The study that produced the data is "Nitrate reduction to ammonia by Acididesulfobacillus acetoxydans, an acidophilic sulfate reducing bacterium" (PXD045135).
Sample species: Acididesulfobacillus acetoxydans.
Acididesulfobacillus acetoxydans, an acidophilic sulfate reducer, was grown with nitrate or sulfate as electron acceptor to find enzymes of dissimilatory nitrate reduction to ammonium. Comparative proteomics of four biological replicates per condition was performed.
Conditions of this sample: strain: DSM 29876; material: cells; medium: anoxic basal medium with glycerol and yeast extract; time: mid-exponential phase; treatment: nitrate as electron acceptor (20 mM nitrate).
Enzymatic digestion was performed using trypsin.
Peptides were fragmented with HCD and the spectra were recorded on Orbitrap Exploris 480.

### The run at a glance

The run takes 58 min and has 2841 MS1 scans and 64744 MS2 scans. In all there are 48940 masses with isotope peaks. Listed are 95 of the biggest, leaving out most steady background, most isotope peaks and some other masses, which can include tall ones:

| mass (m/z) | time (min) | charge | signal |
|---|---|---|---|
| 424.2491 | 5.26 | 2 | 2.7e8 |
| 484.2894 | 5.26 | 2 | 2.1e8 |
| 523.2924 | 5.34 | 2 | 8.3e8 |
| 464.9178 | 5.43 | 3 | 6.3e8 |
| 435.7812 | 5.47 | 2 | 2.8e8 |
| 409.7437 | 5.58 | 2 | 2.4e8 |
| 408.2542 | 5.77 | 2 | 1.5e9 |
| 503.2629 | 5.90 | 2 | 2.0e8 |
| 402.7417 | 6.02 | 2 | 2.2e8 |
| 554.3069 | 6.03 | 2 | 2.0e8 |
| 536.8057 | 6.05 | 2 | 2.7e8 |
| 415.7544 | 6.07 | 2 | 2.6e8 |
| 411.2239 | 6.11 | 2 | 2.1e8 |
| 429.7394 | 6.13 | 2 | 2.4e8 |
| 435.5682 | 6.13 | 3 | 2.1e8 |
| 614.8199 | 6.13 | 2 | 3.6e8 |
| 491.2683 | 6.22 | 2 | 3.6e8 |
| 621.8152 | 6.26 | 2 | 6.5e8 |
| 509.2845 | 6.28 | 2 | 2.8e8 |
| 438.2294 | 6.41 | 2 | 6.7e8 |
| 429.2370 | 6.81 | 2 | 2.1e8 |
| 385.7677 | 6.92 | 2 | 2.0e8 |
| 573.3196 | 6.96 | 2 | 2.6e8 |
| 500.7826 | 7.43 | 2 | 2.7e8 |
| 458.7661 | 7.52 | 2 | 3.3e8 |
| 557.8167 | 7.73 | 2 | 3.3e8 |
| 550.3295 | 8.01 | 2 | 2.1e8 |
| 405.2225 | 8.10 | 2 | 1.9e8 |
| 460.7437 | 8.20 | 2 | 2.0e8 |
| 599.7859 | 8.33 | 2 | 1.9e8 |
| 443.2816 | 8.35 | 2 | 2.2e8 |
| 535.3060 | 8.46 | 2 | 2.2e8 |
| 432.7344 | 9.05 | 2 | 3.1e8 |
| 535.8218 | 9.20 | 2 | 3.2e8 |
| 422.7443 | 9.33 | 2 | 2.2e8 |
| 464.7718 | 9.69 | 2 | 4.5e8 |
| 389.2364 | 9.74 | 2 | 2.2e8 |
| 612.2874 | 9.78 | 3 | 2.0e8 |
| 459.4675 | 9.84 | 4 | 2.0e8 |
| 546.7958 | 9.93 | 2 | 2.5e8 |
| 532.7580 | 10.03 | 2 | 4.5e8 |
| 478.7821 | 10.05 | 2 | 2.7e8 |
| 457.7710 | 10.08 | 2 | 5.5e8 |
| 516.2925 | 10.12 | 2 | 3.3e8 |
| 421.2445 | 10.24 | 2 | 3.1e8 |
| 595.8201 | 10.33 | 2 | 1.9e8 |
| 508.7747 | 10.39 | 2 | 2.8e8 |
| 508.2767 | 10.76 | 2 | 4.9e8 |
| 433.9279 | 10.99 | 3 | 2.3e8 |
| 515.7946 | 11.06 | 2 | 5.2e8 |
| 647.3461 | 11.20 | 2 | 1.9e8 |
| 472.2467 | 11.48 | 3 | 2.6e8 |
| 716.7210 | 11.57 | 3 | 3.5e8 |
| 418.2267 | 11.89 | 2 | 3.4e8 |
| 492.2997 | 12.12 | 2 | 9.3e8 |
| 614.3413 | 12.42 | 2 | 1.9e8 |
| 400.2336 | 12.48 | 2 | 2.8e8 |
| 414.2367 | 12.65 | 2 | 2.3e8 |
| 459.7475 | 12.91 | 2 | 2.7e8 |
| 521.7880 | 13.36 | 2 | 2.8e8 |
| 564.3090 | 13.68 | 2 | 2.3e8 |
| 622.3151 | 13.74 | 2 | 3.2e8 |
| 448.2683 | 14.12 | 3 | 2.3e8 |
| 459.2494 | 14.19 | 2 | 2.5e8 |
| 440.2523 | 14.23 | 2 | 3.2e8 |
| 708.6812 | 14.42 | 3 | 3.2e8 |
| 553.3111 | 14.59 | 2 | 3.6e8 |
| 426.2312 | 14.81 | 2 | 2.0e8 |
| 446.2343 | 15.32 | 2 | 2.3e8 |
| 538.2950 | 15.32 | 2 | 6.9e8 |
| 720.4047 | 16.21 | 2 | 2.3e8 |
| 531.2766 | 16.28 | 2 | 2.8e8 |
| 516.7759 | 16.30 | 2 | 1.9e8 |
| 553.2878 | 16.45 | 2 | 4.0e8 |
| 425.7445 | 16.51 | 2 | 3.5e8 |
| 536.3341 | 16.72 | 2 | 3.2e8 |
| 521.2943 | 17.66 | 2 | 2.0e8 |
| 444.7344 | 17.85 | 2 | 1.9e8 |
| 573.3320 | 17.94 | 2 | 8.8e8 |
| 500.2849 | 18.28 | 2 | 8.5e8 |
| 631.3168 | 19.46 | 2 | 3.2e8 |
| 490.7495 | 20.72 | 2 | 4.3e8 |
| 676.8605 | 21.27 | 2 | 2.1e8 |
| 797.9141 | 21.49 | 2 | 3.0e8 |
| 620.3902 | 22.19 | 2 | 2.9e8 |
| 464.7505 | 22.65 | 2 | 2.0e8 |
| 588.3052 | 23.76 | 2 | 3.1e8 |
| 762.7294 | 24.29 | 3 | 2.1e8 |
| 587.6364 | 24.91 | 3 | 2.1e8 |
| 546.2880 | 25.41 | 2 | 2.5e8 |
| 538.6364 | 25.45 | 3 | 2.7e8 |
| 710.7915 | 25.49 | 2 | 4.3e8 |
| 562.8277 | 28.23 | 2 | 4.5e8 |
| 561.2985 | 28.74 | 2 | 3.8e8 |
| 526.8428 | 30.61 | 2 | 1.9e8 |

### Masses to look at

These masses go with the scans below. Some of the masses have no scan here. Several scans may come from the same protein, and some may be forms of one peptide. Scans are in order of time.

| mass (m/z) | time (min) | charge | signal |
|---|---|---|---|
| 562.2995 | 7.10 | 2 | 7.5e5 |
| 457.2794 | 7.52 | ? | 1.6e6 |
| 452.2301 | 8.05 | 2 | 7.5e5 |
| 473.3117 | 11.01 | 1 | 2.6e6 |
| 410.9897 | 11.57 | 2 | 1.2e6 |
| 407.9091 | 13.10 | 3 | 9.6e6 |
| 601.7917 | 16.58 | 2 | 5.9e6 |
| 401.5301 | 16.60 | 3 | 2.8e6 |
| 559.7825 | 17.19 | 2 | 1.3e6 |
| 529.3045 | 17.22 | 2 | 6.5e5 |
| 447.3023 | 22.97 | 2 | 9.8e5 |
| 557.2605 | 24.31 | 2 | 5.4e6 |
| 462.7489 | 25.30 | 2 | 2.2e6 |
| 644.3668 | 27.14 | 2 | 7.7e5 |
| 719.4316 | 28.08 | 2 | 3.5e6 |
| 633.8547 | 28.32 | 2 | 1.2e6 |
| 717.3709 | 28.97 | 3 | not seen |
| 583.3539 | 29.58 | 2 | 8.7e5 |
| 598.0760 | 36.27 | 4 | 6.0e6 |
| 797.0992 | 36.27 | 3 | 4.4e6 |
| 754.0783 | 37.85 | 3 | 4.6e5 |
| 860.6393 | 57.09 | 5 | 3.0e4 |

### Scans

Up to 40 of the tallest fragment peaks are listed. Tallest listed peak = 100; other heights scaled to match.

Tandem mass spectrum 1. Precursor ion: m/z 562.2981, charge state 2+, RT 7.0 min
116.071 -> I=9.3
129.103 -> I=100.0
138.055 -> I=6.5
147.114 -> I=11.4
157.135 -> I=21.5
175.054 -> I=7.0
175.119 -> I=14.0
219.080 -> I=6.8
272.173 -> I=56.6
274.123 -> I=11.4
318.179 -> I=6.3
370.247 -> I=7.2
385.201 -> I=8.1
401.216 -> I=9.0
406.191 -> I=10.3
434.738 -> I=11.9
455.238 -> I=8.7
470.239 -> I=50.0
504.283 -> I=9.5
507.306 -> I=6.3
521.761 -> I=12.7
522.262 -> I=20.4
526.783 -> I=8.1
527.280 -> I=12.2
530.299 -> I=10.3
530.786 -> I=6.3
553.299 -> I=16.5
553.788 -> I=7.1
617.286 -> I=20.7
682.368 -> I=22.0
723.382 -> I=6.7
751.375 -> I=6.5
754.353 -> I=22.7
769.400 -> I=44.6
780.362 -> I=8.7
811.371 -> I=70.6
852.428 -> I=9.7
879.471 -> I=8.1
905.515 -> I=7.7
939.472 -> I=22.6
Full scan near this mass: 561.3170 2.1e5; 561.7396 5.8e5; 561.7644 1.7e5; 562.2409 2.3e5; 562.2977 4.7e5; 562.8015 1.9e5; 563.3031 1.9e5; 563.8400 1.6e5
Peptide call: ALKGHTDEPR
Confidence: very high, 99%
Source protein: DNA-directed RNA polymerase subunit alpha (rpoA, A0A8S0W1Z5)
Fragment matches: y7 (811.371), y2 (272.173), y8²⁺ (470.239), y6 (754.353), y8 (939.472), a2 (157.135), y5 (617.286), parent-H2O²⁺ (553.299), y1 (175.119), y7²⁺ (406.191), b8 (852.428), y3 (401.216), y9²⁺ (526.783), b4 (370.247), parent-NH3²⁺ (553.788), b7 (723.382), b5 (507.306)

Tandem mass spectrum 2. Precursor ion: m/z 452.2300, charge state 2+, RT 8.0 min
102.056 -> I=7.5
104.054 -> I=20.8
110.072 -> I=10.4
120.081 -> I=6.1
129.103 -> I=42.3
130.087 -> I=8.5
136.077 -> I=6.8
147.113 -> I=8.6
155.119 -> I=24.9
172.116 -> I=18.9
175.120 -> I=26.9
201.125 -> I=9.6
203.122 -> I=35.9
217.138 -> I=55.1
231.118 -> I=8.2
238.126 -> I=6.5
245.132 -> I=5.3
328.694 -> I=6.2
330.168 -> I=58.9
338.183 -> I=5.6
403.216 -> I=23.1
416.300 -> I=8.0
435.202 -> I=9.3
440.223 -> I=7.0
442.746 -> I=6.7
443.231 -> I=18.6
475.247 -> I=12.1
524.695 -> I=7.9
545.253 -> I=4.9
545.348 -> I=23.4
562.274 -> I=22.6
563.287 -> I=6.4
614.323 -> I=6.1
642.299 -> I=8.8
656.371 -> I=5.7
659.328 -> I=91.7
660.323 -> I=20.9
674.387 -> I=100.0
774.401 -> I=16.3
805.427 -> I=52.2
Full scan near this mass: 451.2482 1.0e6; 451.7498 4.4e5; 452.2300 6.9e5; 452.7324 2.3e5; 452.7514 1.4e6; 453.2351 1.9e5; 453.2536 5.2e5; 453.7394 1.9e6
Peptide call: MLPSHYR
Confidence: very high, 98%
Source protein: MarR-type HTH domain protein (DEACI_2638, A0A8S0VXK0)
Fragment matches: y5 (659.328), y5²⁺ (330.168), a2 (217.138), y1 (175.120), y4 (562.274), immonium M (104.054), y3 (475.247), immonium H (110.072), y5-NH3 (642.299), immonium Y (136.077), y2 (338.183), b2 (245.132), y4-NH3 (545.253)

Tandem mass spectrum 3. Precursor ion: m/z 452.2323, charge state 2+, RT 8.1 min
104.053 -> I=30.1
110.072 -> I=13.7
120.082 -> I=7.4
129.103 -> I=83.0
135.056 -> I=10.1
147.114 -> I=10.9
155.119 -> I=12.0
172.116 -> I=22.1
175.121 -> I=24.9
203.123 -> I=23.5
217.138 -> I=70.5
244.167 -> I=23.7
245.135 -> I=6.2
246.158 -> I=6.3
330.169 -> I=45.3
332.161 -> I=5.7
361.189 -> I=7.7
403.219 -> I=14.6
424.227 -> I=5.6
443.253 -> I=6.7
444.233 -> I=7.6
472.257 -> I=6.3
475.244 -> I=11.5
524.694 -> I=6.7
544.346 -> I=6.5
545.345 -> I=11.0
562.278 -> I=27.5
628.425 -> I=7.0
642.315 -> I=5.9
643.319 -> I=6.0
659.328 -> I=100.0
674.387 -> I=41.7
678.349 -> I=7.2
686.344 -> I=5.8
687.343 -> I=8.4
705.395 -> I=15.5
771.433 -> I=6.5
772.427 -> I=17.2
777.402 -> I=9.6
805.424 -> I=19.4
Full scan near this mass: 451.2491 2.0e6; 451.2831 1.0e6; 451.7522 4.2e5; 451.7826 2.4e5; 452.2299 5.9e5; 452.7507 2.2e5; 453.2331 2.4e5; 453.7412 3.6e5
The same precursor as scan 2 and at about the same time. The peaks in common include scan 2's b2, y1, y3, y4, y5 and y5²⁺.
Peptide call: MLPSHYR
Confidence: high, 95%
Source protein: MarR-type HTH domain protein (DEACI_2638, A0A8S0VXK0)
Fragment matches: y5 (659.328), a2 (217.138), y5²⁺ (330.169), immonium M (104.053), y4 (562.278), y1 (175.121), immonium H (110.072), y3 (475.244), b2 (245.135)

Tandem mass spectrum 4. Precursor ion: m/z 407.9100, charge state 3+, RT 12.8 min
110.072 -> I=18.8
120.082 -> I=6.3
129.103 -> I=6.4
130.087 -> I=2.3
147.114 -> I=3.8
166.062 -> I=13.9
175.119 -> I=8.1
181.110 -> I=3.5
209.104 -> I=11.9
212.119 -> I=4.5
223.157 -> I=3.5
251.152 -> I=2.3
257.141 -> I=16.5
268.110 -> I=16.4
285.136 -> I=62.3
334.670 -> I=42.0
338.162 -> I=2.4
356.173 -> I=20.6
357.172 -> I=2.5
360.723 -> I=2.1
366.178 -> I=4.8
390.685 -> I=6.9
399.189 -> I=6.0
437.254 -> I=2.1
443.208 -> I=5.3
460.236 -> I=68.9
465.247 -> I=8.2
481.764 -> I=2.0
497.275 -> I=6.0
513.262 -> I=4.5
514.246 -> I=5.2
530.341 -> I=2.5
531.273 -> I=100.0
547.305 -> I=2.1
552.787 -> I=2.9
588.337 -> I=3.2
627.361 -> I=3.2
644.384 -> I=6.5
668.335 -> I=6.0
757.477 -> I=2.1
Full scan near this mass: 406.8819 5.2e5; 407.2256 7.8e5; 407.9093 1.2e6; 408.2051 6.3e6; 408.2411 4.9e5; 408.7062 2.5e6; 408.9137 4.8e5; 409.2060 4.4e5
Peptide call: HIDVLNNRLK
Confidence: high, 90%
Source protein: Ferritin-related protein (DEACI_2402, A0A8S0WP70)
Fragment matches: immonium H (110.072), b4 (465.247), y5 (644.384), y1-H2O (129.103), b3 (366.178), y1 (147.114), a2 (223.157), y5-NH3 (627.361), y4 (530.341), y1-NH3 (130.087), b2 (251.152), y6 (757.477), a4 (437.254), b8²⁺ (481.764)

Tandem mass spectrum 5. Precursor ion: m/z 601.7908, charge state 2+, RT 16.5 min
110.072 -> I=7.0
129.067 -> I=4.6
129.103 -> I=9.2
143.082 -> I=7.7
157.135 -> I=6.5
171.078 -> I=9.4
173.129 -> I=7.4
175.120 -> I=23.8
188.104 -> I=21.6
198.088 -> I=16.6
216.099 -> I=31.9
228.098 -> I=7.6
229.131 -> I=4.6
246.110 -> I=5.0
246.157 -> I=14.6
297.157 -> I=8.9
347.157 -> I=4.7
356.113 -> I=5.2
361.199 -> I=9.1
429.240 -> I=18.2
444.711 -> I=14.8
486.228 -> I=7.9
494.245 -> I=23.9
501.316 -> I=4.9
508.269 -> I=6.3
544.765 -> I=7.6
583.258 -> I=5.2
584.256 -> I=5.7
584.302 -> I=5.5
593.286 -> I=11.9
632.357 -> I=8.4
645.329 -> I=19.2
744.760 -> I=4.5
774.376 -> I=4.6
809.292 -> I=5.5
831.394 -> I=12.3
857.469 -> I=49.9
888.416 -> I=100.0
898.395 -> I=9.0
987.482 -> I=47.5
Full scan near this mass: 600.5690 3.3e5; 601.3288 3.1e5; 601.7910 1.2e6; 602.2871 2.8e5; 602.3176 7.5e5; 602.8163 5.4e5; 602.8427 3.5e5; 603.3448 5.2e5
Peptide call: NTVGGEHFWR
Confidence: very high, 99%
Source protein: Bacterial extracellular solute-binding protein, family 5, conserved site (DEACI_0594, A0A8S0W1U8)
Fragment matches: y7 (888.416), y8 (987.482), b2 (216.099), y8²⁺ (494.245), y1 (175.120), a2 (188.104), y4 (645.329), b2-H2O (198.088), y7²⁺ (444.711), y6 (831.394), y2 (361.199), b3-H2O (297.157), y9²⁺ (544.765), immonium H (110.072), y3 (508.269), y5 (774.376)

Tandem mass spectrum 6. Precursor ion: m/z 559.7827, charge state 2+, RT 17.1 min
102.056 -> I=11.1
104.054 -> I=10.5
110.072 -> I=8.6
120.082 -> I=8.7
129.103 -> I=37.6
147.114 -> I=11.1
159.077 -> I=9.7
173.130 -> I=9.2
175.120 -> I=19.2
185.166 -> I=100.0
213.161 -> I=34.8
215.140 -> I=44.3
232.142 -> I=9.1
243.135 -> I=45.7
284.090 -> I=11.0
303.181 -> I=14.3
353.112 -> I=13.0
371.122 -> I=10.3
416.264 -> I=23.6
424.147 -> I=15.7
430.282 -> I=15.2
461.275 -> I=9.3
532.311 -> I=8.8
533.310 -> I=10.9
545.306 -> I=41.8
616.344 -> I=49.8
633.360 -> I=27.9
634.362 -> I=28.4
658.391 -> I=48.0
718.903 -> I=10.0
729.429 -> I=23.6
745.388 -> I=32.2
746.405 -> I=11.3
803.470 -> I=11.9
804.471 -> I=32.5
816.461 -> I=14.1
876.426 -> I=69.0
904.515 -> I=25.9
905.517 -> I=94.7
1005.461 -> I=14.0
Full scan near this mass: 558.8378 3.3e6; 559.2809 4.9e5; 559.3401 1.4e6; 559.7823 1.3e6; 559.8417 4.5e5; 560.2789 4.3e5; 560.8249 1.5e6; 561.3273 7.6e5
Peptide call: LEMEGEGVVR
Confidence: very high, 98%
Source protein: DNA-directed RNA polymerase subunit alpha (rpoA, A0A8S0W1Z5)
Fragment matches: y8 (876.426), y6 (616.344), b2 (243.135), a2 (215.140), y7 (745.388), y1 (175.120), y4 (430.282), y9 (1005.461), immonium E (102.056), immonium M (104.054)
Apparently also in the isolation window: LVTGLTASGVAK/2 at m/z 558.84, with y1 (147.114), b2 (213.161), y5 (461.275), y6 (532.311), y7 (633.360), y9 (803.470), y10 (904.515)

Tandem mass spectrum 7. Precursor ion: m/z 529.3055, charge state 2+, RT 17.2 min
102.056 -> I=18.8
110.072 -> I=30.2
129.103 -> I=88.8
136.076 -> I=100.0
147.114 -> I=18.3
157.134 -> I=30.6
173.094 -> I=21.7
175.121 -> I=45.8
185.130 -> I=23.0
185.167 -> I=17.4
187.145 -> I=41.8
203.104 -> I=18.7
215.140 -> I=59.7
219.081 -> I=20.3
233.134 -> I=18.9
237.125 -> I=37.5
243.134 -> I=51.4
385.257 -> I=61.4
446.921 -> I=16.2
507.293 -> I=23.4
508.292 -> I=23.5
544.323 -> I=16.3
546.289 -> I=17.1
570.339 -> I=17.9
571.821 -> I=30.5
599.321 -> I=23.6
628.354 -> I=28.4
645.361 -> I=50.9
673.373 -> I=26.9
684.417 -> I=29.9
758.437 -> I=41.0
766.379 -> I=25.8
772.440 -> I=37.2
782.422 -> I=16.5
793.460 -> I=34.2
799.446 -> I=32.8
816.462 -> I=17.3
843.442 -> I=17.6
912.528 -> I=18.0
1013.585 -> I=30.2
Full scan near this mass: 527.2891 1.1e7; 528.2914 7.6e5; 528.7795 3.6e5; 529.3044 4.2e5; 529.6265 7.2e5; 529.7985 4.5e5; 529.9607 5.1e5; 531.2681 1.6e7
Peptide call: unidentified

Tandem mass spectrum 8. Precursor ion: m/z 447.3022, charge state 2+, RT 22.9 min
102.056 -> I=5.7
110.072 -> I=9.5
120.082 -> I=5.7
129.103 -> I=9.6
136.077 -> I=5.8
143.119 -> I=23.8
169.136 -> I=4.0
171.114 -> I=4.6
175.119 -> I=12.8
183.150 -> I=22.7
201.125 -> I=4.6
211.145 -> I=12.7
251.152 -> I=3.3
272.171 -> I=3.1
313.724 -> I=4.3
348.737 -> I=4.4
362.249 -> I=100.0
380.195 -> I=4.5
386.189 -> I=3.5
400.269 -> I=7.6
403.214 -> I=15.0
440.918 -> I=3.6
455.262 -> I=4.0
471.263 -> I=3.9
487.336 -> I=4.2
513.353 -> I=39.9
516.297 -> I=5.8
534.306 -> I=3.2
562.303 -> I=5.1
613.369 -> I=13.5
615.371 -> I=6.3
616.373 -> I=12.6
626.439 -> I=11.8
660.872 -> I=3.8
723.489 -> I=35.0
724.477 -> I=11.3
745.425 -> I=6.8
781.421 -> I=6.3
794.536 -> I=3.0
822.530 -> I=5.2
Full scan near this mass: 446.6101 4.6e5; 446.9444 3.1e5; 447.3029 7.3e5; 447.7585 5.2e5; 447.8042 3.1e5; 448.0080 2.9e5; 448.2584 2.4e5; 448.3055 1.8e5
Peptide call: GIPIIKPR
Confidence: very high, 99%
Source protein: L-lactate oxidase (DEACI_0320, A0A8S0VVK2)
Fragment matches: y6²⁺ (362.249), y4 (513.353), y6 (723.489), a2 (143.119), IP-CO internal (183.150), y1 (175.119), IP internal (211.145), y5 (626.439), y3 (400.269), b2 (171.114), y5²⁺ (313.724), y2 (272.171)

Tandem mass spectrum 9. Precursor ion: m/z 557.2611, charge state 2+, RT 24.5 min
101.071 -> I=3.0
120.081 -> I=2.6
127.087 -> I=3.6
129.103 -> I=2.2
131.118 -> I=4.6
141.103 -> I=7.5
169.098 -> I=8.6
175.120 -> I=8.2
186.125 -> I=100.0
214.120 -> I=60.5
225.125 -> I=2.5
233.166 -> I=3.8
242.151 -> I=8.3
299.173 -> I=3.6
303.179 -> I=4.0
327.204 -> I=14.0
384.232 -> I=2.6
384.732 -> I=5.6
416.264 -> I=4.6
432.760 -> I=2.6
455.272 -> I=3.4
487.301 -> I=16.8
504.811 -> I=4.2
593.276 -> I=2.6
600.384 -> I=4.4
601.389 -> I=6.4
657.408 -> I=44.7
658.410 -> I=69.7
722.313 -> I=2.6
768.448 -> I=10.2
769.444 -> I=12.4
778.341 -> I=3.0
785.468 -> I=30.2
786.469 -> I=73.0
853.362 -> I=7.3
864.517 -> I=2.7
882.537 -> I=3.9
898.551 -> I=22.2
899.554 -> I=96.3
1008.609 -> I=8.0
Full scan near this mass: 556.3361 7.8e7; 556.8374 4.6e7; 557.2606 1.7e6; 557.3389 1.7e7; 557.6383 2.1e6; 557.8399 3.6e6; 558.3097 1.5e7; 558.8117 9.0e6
Peptide call: LFMEMSAER
Confidence: high, 90%
Source protein: DNA-directed RNA polymerase subunit alpha (rpoA, A0A8S0W1Z5)
Fragment matches: y1 (175.120), y7 (853.362), a2 (233.166), y5 (593.276), immonium F (120.081), y6 (722.313)
Apparently also in the isolation window: NVLQGIALQR/2 at m/z 556.34, with b2 (214.120), y2 (303.179), b3 (327.204), y3 (416.264), y4 (487.301), y5 (600.384), y6 (657.408), y7 (785.468), y8 (898.551)

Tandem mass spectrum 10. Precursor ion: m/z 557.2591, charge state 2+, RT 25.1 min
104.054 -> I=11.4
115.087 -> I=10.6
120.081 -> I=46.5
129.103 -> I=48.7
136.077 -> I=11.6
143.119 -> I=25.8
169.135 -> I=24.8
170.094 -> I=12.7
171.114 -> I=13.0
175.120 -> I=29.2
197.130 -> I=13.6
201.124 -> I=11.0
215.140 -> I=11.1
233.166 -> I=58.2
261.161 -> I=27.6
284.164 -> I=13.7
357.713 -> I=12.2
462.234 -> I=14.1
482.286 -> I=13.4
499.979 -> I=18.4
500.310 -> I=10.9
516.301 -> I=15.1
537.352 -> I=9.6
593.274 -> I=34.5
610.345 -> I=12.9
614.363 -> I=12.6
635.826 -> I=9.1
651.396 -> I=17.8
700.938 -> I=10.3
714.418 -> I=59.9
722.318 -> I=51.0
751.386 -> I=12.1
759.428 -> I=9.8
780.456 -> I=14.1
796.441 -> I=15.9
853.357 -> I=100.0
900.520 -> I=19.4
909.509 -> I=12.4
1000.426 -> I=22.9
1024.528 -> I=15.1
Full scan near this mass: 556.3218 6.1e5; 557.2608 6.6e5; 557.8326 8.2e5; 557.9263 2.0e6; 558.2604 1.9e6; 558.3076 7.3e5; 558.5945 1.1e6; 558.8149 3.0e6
Same precursor as scan 9. The peaks in common include that scan's y1, y5, y6 and y7.
Peptide call: LFMEMSAER
Confidence: very high, 99%
Source protein: DNA-directed RNA polymerase subunit alpha (rpoA, A0A8S0W1Z5)
Fragment matches: y7 (853.357), a2 (233.166), y6 (722.318), immonium F (120.081), y5 (593.274), y1 (175.120), b2 (261.161), y8 (1000.426), y4 (462.234), immonium M (104.054)
Apparently also in the isolation window: NMESWDEGLQGIHR/3 at m/z 557.93, with y4 (482.286), y5 (610.345), y7 (780.456), y9 (1024.528)

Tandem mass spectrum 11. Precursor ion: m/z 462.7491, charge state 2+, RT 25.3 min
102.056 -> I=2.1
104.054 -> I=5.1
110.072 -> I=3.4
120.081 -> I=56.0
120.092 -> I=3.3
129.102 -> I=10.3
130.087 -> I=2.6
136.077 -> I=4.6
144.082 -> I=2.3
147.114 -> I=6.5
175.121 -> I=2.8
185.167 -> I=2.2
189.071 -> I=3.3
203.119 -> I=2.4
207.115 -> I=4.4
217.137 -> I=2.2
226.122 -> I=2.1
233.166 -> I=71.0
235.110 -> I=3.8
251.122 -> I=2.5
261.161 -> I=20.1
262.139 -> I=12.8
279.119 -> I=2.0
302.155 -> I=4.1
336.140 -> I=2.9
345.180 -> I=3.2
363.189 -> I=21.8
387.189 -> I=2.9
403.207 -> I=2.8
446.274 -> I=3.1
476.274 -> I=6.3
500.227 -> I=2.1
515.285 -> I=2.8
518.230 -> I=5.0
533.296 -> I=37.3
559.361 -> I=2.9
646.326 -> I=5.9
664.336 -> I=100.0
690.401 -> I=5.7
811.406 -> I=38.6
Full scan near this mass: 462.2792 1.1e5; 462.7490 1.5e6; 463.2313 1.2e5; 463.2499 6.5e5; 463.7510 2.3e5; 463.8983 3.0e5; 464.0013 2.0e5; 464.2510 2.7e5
Peptide call: LFMGLTDK
Confidence: very high, 99%
Source protein: DNA-directed RNA polymerase subunit alpha (rpoA, A0A8S0W1Z5)
Fragment matches: y6 (664.336), a2 (233.166), immonium F (120.081), y7 (811.406), y5 (533.296), y3 (363.189), b2 (261.161), y2 (262.139), y1-H2O (129.102), y1 (147.114), y4 (476.274), y6-H2O (646.326), immonium M (104.054), MGL internal (302.155), MG internal (189.071), y3-H2O (345.180), FMG internal (336.140), GLTD internal (387.189), y5-H2O (515.285), y1-NH3 (130.087), FM-CO internal (251.122), FM internal (279.119)

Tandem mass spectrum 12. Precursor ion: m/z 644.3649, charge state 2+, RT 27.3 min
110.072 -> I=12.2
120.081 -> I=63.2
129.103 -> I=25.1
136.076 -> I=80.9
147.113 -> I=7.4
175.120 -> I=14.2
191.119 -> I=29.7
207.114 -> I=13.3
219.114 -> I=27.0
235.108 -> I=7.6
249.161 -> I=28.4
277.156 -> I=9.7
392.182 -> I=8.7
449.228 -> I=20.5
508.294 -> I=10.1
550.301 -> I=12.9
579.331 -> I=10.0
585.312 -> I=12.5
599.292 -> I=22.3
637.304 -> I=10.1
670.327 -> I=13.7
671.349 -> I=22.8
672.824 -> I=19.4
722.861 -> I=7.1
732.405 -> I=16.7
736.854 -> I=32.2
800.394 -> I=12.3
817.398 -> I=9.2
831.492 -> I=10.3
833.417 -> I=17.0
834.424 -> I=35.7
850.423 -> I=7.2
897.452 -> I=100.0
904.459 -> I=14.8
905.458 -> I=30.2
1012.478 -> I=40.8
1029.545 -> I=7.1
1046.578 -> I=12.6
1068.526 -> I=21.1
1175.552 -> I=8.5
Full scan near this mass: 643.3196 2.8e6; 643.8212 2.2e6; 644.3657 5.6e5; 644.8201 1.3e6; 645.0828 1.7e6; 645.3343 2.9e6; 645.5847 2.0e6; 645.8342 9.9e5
Peptide call: AGINTVEELTLK
Confidence: high, 90%
Source protein: DNA-directed RNA polymerase subunit alpha (rpoA, A0A8S0W1Z5)
Fragment matches: y1-H2O (129.103), y6 (732.405), y9 (1046.578), y7 (831.492), y1 (147.113), y9-NH3 (1029.545)
Apparently also in the isolation window: LYDPEYFSVR/2 at m/z 644.82, with y1 (175.120), b2 (277.156), b3 (392.182), y5 (671.349), y6 (800.394), y7 (897.452), y8 (1012.478)

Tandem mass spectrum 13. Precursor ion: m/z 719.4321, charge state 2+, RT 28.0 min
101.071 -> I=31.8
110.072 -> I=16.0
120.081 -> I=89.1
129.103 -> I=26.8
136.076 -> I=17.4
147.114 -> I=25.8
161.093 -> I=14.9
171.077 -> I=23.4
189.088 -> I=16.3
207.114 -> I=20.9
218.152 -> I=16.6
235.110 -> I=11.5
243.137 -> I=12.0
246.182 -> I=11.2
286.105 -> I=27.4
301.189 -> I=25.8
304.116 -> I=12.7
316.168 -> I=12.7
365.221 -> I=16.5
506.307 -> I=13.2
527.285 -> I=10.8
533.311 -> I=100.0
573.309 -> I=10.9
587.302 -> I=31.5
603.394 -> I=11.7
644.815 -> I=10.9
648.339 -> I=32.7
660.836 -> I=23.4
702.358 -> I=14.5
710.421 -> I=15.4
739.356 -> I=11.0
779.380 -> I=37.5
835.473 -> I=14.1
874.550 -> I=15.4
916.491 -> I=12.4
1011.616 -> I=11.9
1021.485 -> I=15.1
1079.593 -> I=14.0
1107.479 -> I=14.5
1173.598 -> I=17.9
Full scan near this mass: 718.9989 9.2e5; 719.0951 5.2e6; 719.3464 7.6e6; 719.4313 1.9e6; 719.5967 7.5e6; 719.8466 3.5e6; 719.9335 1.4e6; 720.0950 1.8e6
Peptide call: EIIAHSALPFIVK
Confidence: very high, 99%
Source protein: L-lactate oxidase (DEACI_0320, A0A8S0VVK2)
Fragment matches: y10-NH3²⁺ (533.311), immonium F (120.081), y1-H2O (129.103), y1 (147.114), immonium H (110.072), y8 (874.550), parent-H2O²⁺ (710.421), b8 (835.473), b10 (1079.593), y9²⁺ (506.307), b2 (243.137), y9 (1011.616), y5 (603.394), y2 (246.182)
Apparently also in the isolation window: STDPGSKDKGGELGFFTQNQMDPAFAK/4 at m/z 719.10, with b2 (189.088), y2 (218.152), b3 (304.116), y3 (365.221), y6 (648.339), y7 (779.380), y9 (1021.485)

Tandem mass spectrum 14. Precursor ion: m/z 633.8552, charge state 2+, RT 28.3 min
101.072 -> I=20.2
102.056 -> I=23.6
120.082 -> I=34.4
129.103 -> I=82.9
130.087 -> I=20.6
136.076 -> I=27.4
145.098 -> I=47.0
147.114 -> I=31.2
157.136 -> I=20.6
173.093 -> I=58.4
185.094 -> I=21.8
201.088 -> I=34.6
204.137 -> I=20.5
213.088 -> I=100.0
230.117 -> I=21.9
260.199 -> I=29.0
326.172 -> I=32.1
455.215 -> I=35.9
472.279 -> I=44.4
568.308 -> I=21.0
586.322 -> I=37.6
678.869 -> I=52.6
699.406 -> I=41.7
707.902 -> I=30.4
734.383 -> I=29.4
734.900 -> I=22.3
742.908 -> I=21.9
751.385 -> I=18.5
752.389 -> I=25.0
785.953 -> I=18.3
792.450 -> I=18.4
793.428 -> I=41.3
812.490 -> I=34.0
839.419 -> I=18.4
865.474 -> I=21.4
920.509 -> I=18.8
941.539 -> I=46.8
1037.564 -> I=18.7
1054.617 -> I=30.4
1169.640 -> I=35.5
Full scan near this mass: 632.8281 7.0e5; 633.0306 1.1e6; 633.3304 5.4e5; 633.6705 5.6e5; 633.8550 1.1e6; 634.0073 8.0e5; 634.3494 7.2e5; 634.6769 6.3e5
Peptide call: PDIEILNPDLK
Confidence: very high, 99%
Source protein: DNA-directed RNA polymerase subunit alpha (rpoA, A0A8S0W1Z5)
Fragment matches: b2 (213.088), y1-H2O (129.103), y8 (941.539), y4 (472.279), y6 (699.406), y5 (586.322), b4 (455.215), y10 (1169.640), y7 (812.490), b3 (326.172), y1 (147.114), y9 (1054.617), y2 (260.199), immonium E (102.056), a2 (185.094), y1-NH3 (130.087)

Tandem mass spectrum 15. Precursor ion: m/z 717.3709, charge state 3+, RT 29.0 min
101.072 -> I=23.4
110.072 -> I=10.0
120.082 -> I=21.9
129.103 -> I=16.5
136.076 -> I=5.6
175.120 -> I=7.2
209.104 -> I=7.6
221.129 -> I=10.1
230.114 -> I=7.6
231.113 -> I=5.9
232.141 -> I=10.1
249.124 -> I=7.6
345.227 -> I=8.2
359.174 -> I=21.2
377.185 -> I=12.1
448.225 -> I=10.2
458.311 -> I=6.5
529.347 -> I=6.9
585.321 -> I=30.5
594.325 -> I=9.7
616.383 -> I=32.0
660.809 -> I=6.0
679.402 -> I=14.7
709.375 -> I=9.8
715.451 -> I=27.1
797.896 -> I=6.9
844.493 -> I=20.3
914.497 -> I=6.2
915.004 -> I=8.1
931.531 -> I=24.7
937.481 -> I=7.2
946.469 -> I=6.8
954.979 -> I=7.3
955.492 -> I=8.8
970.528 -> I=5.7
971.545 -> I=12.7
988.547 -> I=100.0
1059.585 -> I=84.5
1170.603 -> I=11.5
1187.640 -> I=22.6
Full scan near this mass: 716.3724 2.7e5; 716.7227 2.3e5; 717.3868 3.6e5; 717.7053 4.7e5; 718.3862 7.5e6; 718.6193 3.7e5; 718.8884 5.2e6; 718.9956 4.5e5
Peptide call: AGINTVEELTLKTEEDM(ox)IK
Confidence: low, 60%
Also possible: anything else - low, 40%
Source protein: DNA-directed RNA polymerase subunit alpha (rpoA, A0A8S0W1Z5), if the peptide is right
Fragment matches: a2 (101.072), y1-H2O (129.103), y16²⁺ (954.979), y13²⁺ (797.896), y16-NH3²⁺ (946.469)

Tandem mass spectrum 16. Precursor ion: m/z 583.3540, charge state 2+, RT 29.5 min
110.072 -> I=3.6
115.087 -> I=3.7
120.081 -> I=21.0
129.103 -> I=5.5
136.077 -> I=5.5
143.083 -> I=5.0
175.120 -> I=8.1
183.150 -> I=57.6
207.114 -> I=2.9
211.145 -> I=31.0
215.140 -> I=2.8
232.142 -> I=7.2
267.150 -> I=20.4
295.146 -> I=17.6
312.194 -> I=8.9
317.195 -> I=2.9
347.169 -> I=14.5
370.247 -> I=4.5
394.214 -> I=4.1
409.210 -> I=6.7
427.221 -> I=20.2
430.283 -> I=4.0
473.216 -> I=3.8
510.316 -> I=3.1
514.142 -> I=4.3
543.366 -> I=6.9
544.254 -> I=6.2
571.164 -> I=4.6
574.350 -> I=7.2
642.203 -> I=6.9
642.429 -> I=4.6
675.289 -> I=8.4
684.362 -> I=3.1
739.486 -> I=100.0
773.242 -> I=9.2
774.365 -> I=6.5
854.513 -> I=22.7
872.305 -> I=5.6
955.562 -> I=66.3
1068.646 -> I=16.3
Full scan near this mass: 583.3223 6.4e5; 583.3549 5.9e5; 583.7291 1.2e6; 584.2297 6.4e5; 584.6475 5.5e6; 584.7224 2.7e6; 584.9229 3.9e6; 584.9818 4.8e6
Peptide call: TLLNIAFVFK
Confidence: low, 60%
Also possible: anything else - low, 40%
Source protein: Restriction endonuclease type II-like (DEACI_1153, A0A8S0W7C1), if the peptide is right
Fragment matches: b8-H2O (854.513), immonium F (120.081), parent-H2O²⁺ (574.350), y1-H2O (129.103), b2 (215.140)

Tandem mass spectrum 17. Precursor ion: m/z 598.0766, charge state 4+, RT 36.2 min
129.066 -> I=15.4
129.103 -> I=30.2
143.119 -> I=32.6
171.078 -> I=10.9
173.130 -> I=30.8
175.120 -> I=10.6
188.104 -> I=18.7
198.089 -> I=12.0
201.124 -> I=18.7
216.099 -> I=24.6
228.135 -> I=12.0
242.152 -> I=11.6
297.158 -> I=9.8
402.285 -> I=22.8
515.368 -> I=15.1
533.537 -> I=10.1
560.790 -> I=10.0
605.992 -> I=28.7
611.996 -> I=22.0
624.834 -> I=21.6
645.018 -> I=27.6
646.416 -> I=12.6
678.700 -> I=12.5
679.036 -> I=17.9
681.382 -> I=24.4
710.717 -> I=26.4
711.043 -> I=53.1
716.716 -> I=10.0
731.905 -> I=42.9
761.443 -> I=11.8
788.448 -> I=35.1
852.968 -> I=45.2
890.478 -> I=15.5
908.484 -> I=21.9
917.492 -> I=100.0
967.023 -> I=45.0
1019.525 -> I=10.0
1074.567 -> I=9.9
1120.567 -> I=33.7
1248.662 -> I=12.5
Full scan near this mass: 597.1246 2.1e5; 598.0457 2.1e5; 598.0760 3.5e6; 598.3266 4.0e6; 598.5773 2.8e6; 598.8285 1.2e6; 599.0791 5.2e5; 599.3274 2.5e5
Peptide call: AGINTVEELTLKTEEDMIKVR
Confidence: very high, 99%
Source protein: DNA-directed RNA polymerase subunit alpha (rpoA, A0A8S0W1Z5)
Fragment matches: y15²⁺ (917.492), y14²⁺ (852.968), y16²⁺ (967.023), y12²⁺ (731.905), y13²⁺ (788.448), y9 (1120.567), TV-CO internal (173.130), y16³⁺ (645.018), NT internal (216.099), y11²⁺ (681.382), y3 (402.285), y15³⁺ (611.996), y15-H2O²⁺ (908.484), y10²⁺ (624.834), TV internal (201.124), NT-CO internal (188.104), y17³⁺ M+1 (679.036), y7 (890.478), b2 (129.066), y4 (515.368), y5 (646.416), y10 (1248.662), y17³⁺ (678.700), IN internal (228.135), NT-H2O internal (198.089), y6 (761.443), b3 (242.152), y1 (175.120), y9²⁺ (560.790), y18³⁺ (716.716), y8 (1019.525), y18²⁺ (1074.567)

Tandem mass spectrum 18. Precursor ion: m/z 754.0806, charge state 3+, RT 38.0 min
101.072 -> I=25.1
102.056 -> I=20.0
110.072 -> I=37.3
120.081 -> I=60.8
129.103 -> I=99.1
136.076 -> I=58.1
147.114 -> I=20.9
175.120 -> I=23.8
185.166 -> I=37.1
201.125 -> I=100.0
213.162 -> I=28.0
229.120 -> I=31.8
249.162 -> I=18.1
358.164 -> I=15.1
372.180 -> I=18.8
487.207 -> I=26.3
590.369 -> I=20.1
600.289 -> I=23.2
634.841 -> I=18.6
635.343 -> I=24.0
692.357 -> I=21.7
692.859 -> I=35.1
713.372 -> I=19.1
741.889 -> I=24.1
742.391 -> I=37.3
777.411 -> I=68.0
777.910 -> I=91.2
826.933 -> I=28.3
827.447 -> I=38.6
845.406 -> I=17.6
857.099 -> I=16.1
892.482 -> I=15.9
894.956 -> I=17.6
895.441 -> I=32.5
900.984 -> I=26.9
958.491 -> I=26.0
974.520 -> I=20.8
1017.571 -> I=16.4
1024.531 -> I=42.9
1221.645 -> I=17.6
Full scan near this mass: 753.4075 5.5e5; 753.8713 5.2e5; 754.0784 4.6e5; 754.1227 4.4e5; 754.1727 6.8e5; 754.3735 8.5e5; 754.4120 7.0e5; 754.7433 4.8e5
Peptide call: no peptide assigned
Seems to contain ions of: DLEELLQQTEGSGVDVYTHGEMLPAHYYPAFKK/5 at m/z 753.97, with y1 (147.114), b2 (229.120), b4 (487.207), y5 (590.369), b5 (600.289), b6 (713.372), y10 (1221.645)

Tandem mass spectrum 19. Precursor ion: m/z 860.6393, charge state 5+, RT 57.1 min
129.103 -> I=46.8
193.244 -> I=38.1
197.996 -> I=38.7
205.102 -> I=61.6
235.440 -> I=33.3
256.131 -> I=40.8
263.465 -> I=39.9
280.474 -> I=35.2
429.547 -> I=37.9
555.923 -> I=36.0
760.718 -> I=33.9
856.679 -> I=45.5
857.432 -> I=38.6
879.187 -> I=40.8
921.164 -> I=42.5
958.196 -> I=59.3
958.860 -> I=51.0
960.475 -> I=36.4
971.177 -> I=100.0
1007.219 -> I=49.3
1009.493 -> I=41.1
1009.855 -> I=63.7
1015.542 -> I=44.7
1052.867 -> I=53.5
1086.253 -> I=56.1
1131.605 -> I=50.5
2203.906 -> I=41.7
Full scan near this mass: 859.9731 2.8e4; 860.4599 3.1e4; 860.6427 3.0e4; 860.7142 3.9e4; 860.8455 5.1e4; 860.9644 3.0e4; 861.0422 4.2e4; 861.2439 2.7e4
Peptide call: no peptide assigned

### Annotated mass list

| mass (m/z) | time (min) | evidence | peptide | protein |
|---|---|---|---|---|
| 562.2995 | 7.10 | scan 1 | ALKGHTDEPR | rpoA |
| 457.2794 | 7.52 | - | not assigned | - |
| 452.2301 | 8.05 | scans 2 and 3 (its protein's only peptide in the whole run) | MLPSHYR | MarR-type HTH domain protein (A0A8S0VXK0) (rests on one peptide) |
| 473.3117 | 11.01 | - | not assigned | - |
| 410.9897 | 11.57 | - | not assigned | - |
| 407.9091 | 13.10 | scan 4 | HIDVLNNRLK | Ferritin-related protein (A0A8S0WP70) |
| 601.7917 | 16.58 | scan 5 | NTVGGEHFWR | Bacterial extracellular solute-binding protein, family 5, conserved site (A0A8S0W1U8) |
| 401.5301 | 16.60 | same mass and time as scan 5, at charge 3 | NTVGGEHFWR | Bacterial extracellular solute-binding protein, family 5, conserved site (A0A8S0W1U8) |
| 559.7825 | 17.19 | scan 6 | LEMEGEGVVR | rpoA |
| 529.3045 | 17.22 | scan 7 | not assigned | - |
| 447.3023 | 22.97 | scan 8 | GIPIIKPR | L-lactate oxidase (A0A8S0VVK2) |
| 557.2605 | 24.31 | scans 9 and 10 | LFMEMSAER | rpoA |
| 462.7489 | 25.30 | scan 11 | LFMGLTDK | rpoA |
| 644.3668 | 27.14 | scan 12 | AGINTVEELTLK | rpoA |
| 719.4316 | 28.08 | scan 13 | EIIAHSALPFIVK | L-lactate oxidase (A0A8S0VVK2) |
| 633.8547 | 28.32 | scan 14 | PDIEILNPDLK | rpoA |
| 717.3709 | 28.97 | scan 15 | AGINTVEELTLKTEEDM(ox)IK (uncertain) | rpoA, if the peptide is right |
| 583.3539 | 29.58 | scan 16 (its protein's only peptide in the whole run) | TLLNIAFVFK (uncertain) | Restriction endonuclease type II-like (A0A8S0W7C1), if the peptide is right (rests on one peptide) |
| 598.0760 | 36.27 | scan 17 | AGINTVEELTLKTEEDMIKVR | rpoA |
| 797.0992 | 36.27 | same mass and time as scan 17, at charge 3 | AGINTVEELTLKTEEDMIKVR | rpoA |
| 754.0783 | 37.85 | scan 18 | not assigned | - |
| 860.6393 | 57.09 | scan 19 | not assigned | - |

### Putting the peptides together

- Scans 1, 6, 9, 10, 11, 12, 14 and 17: 7 peptides of DNA-directed RNA polymerase subunit alpha (rpoA, A0A8S0W1Z5). These scans cover residues 86-95, 99-108, 116-126, 136-144, 223-230 and 269-289 of its 315 residues. Scan 15 may belong here too.
- Scans 8 and 13: 2 peptides of L-lactate oxidase (DEACI_0320, A0A8S0VVK2). These scans cover residues 146-153 and 202-214 of its 348 residues.